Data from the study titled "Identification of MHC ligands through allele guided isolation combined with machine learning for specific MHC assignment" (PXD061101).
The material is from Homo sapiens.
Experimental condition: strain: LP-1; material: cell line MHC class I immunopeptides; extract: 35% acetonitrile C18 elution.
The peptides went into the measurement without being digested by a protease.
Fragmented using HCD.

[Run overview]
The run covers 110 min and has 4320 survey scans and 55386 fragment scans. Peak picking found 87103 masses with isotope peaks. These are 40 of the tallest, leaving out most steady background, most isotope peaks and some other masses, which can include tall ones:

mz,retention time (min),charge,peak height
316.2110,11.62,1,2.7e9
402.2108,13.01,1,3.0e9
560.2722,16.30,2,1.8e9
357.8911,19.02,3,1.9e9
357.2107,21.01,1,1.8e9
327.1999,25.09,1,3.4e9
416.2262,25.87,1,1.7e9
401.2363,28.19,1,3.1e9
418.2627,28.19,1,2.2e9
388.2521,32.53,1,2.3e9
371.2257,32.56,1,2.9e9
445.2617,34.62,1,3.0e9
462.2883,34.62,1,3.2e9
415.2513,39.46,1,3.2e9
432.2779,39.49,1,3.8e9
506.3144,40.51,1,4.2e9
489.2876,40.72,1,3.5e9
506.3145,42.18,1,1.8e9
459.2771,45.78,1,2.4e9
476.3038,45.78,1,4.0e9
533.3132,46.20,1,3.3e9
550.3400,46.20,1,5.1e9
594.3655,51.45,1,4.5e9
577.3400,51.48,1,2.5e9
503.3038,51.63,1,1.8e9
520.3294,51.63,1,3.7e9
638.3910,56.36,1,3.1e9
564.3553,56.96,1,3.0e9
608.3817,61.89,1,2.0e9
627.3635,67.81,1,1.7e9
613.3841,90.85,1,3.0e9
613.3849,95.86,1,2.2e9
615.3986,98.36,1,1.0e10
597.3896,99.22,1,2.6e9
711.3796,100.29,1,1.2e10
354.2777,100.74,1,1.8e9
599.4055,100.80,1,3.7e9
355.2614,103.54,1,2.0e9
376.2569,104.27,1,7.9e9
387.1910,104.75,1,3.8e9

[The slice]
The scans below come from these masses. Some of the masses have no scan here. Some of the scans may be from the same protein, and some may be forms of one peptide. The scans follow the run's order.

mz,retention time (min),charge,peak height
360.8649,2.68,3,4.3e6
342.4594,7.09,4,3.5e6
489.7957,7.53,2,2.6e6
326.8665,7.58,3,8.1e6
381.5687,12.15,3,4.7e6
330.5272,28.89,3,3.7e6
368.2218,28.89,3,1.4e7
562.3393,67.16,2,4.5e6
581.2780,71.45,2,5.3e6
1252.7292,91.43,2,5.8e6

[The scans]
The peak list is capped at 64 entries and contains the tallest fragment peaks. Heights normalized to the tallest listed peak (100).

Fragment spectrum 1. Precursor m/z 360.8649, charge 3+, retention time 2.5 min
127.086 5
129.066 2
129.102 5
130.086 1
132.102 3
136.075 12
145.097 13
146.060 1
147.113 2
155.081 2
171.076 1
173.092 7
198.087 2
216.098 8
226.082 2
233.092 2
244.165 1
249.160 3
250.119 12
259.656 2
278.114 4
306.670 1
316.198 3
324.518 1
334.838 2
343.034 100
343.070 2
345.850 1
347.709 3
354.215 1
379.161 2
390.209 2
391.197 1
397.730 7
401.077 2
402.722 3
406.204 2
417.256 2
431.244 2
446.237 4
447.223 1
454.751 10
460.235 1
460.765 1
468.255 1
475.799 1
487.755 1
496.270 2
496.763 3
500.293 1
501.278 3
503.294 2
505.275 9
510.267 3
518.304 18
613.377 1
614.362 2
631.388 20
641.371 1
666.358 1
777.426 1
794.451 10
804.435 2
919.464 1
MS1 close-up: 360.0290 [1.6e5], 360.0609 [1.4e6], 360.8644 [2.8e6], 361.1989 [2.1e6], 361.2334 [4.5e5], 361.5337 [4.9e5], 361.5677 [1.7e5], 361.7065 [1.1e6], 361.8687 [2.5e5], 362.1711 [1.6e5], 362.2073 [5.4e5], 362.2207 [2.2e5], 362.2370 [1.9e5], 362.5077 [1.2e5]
Peptide call: ATNYITRNK (very strong, 99%)
Annotation:
y1-H2O: 129.102
y1-NH3: 130.086
Imm-Y: 136.075
a2: 145.097
y1: 147.113
b2-H2O: 155.081
b2: 173.092
internal TN-H2O: 198.087
internal TN: 216.098
internal NY-CO: 250.119
y4 2+: 259.656
internal NY: 278.114
y5 2+: 316.198
internal TNY: 379.161
internal NYI: 391.197
y6 2+: 397.730
y3: 417.256
y7-NH3 2+: 446.237
y7 2+: 454.751
y8-H2O 2+: 496.270
y8-NH3 2+: 496.763
y4-H2O: 500.293
y4-NH3: 501.278
y8 2+: 505.275
y4: 518.304
y5-H2O: 613.377
y5-NH3: 614.362
y5: 631.388
y6-NH3: 777.426
y6: 794.451

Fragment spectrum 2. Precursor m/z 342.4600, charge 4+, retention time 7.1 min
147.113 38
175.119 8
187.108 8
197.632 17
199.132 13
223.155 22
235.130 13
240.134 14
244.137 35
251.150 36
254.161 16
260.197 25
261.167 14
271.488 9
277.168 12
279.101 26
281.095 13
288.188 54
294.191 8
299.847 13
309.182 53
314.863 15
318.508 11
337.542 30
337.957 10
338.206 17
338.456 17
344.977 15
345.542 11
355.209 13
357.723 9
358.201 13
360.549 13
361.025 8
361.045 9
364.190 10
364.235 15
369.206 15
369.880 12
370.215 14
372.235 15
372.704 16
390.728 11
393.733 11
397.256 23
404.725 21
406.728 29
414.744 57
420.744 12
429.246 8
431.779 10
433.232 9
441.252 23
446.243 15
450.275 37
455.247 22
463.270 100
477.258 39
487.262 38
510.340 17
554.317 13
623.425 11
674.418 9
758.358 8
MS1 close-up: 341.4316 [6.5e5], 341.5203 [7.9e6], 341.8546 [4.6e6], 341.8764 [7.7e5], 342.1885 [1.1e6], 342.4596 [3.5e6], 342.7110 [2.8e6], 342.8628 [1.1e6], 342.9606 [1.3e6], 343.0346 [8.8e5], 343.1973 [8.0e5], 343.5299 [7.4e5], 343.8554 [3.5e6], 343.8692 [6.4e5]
Peptide call: RSKDEKILHIK (very strong, 99%)
Annotation:
y1: 147.113
y3 2+: 199.132
b4-H2O 2+: 235.130
y2: 260.197
y7 3+: 294.191
parent-H2O 4+: 337.957
parent-NH3 4+: 338.206
parent-NH3 4+ 13C: 338.456
b3-NH3: 355.209
b6-NH3 2+: 364.190
internal ILH: 364.235
b9 3+: 369.880
b9 3+ 13C: 370.215
b3: 372.235
b6 2+: 372.704
y3: 397.256
b7 2+: 429.246
y7-H2O 2+: 431.779
b4: 487.262
y4: 510.340
b9 2+: 554.317
y5: 623.425

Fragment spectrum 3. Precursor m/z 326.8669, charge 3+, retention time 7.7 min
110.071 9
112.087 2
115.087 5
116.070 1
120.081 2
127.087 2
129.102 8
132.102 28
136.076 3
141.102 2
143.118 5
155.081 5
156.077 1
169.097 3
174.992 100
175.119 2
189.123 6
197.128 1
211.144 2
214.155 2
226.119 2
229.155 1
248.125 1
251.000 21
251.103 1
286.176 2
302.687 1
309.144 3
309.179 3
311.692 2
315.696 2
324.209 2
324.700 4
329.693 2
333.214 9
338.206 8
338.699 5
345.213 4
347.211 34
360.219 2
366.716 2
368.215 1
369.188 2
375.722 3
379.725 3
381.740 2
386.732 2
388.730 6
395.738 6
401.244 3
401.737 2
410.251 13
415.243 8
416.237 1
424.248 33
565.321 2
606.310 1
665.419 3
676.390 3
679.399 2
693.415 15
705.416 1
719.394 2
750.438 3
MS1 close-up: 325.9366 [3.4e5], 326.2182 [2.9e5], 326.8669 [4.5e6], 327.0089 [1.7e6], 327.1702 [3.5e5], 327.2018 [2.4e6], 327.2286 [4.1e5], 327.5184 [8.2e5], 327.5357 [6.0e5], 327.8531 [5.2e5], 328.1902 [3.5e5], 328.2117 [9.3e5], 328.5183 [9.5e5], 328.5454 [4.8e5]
Peptide call: KLRHSAPGL (very strong, 98%)
Annotation:
Imm-H: 110.071
Imm-R-NH3: 112.087
y1: 132.102
y2: 189.123
internal APG: 226.119
y3: 286.176
b5-H2O 2+: 302.687
b5 2+: 311.692
b6-H2O 2+: 338.206
b6-NH3 2+: 338.699
b6 2+: 347.211
b7-H2O 2+: 386.732
b7 2+: 395.738
b8-H2O 2+: 415.243
b8 2+: 424.248
a6: 665.419
b6-NH3: 676.390
b6: 693.415
y7-H2O: 719.394

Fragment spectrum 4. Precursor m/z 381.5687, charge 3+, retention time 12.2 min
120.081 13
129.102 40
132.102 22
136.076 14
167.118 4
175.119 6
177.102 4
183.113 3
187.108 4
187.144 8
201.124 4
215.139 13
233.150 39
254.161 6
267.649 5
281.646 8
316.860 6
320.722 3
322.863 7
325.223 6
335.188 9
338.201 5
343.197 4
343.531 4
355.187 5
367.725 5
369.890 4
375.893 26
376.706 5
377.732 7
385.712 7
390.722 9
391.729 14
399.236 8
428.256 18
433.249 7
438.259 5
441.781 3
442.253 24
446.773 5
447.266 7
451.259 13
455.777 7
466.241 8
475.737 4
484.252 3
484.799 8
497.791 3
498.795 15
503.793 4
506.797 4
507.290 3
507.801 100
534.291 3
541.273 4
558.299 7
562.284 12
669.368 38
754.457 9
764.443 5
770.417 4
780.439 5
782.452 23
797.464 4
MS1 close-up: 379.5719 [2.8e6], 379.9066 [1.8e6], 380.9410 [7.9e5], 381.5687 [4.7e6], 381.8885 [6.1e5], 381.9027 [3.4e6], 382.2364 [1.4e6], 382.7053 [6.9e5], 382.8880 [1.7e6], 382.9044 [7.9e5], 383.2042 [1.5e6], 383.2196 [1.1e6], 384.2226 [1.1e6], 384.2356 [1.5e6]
Peptide call: KPRTEGKITL (strong, 90%)
Annotation:
y1: 132.102
y2-H2O: 215.139
y2: 233.150
internal PR: 254.161
b6 2+: 335.188
parent-NH3 3+: 375.893
b7-NH3 2+: 390.722
b7 2+: 399.236
b8-H2O 2+: 446.773
b8-NH3 2+: 447.266
b8 2+: 455.777
internal PRTE: 484.252
b9-NH3 2+: 497.791
y9-H2O 2+: 498.795
y9 2+: 507.801
internal PRTEG: 541.273
b6: 669.368
b7-NH3: 780.439
b7: 797.464

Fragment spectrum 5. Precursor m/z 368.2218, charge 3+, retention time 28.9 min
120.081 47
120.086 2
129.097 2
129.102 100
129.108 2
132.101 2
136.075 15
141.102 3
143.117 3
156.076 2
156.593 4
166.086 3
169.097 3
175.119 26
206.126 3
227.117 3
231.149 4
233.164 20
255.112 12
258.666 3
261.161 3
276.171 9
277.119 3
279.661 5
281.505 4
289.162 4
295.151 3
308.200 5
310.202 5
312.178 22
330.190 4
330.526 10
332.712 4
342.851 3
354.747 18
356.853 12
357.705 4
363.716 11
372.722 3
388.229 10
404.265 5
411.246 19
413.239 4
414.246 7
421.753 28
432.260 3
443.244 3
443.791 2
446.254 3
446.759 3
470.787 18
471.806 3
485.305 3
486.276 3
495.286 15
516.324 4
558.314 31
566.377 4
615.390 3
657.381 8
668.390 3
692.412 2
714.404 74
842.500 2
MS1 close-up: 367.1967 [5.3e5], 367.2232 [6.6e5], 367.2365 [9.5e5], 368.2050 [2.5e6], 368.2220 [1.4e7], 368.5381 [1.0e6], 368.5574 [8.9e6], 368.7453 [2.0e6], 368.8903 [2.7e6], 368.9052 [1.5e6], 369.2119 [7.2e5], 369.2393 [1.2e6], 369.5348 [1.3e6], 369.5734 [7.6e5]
Peptide call: IFKGVFVHR (very strong, 99%)
Annotation:
Imm-F: 120.081
y2 2+: 156.593
y1: 175.119
y3 2+: 206.126
a2: 233.164
b2: 261.161
internal FK: 276.171
y4 2+: 279.661
y7 3+: 281.505
y2-NH3: 295.151
y2: 312.178
y8 3+: 330.526
y6 2+: 357.705
y3: 411.246
y7-NH3 2+: 413.239
y7 2+: 421.753
internal FKGV: 432.260
y8 2+: 495.286
y4: 558.314
y5: 657.381
b6: 692.412
y6: 714.404
y7: 842.500

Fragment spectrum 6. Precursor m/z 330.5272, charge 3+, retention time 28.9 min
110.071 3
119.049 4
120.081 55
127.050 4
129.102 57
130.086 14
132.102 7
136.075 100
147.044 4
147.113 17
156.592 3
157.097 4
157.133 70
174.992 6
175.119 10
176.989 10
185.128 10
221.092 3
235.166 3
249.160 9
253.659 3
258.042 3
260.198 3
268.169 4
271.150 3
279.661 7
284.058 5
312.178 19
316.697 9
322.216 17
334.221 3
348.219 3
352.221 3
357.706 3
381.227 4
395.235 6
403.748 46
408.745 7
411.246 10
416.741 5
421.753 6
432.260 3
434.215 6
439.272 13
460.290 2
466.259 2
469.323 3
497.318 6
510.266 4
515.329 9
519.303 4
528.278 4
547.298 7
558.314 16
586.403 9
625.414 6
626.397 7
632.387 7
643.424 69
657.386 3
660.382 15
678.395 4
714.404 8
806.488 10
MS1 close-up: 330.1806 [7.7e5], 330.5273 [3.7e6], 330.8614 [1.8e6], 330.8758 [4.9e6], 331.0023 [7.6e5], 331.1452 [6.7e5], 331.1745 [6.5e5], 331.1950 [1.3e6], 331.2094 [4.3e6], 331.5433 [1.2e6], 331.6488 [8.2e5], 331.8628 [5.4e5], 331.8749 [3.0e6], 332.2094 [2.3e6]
Against scan 5, the neutral mass is about 113.08 Da lighter. Recurring here: that scan's y2 2+, y3, y4, y4 2+, y5, y6, y6 2+ and y7 2+.
Peptide call: FKGVFVHR (very strong, 99%)
Annotation:
Imm-H: 110.071
Imm-F: 120.081
y2 2+: 156.592
y1: 175.119
y4-NH3 2+: 271.150
y4 2+: 279.661
y2: 312.178
y6 2+: 357.706
y3: 411.246
y7 2+: 421.753
b4: 432.260
y4: 558.314
y5: 657.386
b6-H2O: 660.382
b6: 678.395
y6: 714.404

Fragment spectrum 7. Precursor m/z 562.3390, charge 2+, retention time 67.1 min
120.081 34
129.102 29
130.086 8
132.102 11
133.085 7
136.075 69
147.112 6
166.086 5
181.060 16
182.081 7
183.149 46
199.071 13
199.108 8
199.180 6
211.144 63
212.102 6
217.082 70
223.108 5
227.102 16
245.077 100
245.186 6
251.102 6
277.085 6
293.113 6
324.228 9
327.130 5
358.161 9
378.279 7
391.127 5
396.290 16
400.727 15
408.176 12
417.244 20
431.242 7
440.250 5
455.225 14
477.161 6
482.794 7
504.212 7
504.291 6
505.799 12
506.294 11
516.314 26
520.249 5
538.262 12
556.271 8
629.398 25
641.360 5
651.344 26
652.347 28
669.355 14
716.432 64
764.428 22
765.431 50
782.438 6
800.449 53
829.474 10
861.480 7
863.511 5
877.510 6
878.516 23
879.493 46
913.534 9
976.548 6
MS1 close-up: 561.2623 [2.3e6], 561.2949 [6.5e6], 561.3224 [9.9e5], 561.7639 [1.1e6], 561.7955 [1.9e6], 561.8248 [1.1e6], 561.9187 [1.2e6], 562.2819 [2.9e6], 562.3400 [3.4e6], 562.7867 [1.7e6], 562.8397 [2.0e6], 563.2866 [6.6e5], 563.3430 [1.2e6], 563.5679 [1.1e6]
Peptide call: LPLPNDKTLL (very strong, 99%)
Annotation:
y1: 132.102
a2: 183.149
b2: 211.144
y2: 245.186
b3: 324.228
internal PND: 327.130
y7 2+: 400.727
b8-H2O 2+: 431.242
b8 2+: 440.250
internal PNDK: 455.225
y9 2+: 505.799
internal PNDKT: 556.271
internal PNDKTL: 669.355
y7-H2O: 782.438
y7: 800.449
b8-H2O: 861.480
b8: 879.493
y8: 913.534
Probable co-eluting peptide: DEILIRDTF (2+, m/z 561.30): y1 166.086, b2 245.077, b3 358.161, y4 538.262, y5 651.344, y6 764.428, y7 877.510

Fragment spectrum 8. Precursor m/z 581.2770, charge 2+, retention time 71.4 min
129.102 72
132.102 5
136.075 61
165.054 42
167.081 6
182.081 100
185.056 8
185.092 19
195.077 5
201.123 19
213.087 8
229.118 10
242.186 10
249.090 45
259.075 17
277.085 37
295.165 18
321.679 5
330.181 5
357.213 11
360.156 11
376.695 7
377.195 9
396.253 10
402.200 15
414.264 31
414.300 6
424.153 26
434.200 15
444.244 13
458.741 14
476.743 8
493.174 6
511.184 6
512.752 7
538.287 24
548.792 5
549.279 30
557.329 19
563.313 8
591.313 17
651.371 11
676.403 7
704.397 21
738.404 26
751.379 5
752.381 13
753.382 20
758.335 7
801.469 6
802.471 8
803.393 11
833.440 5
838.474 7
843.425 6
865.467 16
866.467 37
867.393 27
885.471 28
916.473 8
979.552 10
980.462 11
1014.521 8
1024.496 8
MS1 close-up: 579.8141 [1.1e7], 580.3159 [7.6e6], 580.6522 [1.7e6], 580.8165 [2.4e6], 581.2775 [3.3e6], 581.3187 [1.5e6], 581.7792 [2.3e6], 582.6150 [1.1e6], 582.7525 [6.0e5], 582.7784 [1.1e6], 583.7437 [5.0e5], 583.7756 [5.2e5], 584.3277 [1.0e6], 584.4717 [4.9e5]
Peptide call: M(ox)EFSLKDLY (very strong, 99%)
Annotation:
Imm-Y: 136.075
y1: 182.081
internal SL: 201.123
b2-CH4SO: 213.087
internal DL: 229.118
internal LK: 242.186
a2: 249.090
b2-H2O: 259.075
b2: 277.085
y2: 295.165
internal LKD: 357.213
b3-CH4SO: 360.156
b3: 424.153
b7 2+: 434.200
internal SLKD: 444.244
b4-H2O: 493.174
b4: 511.184
y4: 538.287
parent-CH4SO 2+: 549.279
y5: 651.371
y6: 738.404
b7-CH4SO: 803.393
b7: 867.393
y7: 885.471
b8-CH4SO: 916.473
y8: 1014.521

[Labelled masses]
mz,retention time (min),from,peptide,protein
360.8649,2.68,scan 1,ATNYITRNK,PES1
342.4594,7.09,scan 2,RSKDEKILHIK,OGDH
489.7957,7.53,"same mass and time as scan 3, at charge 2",KLRHSAPGL,PPIH
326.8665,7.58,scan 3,KLRHSAPGL,PPIH
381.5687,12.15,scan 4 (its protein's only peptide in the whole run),KPRTEGKITL,PPP2R3B (rests on one peptide)
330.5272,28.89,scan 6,FKGVFVHR,STAG2
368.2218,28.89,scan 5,IFKGVFVHR,STAG2
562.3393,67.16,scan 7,LPLPNDKTLL,UTP4
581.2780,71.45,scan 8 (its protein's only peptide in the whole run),M(ox)EFSLKDLY,MCM8 (rests on one peptide)
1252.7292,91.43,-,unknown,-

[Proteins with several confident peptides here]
- Scans 5 and 6: 2 peptides of Cohesin subunit SA-2 (STAG2, Q8N3U4). These scans cover residues 288-296 of its 1231 residues.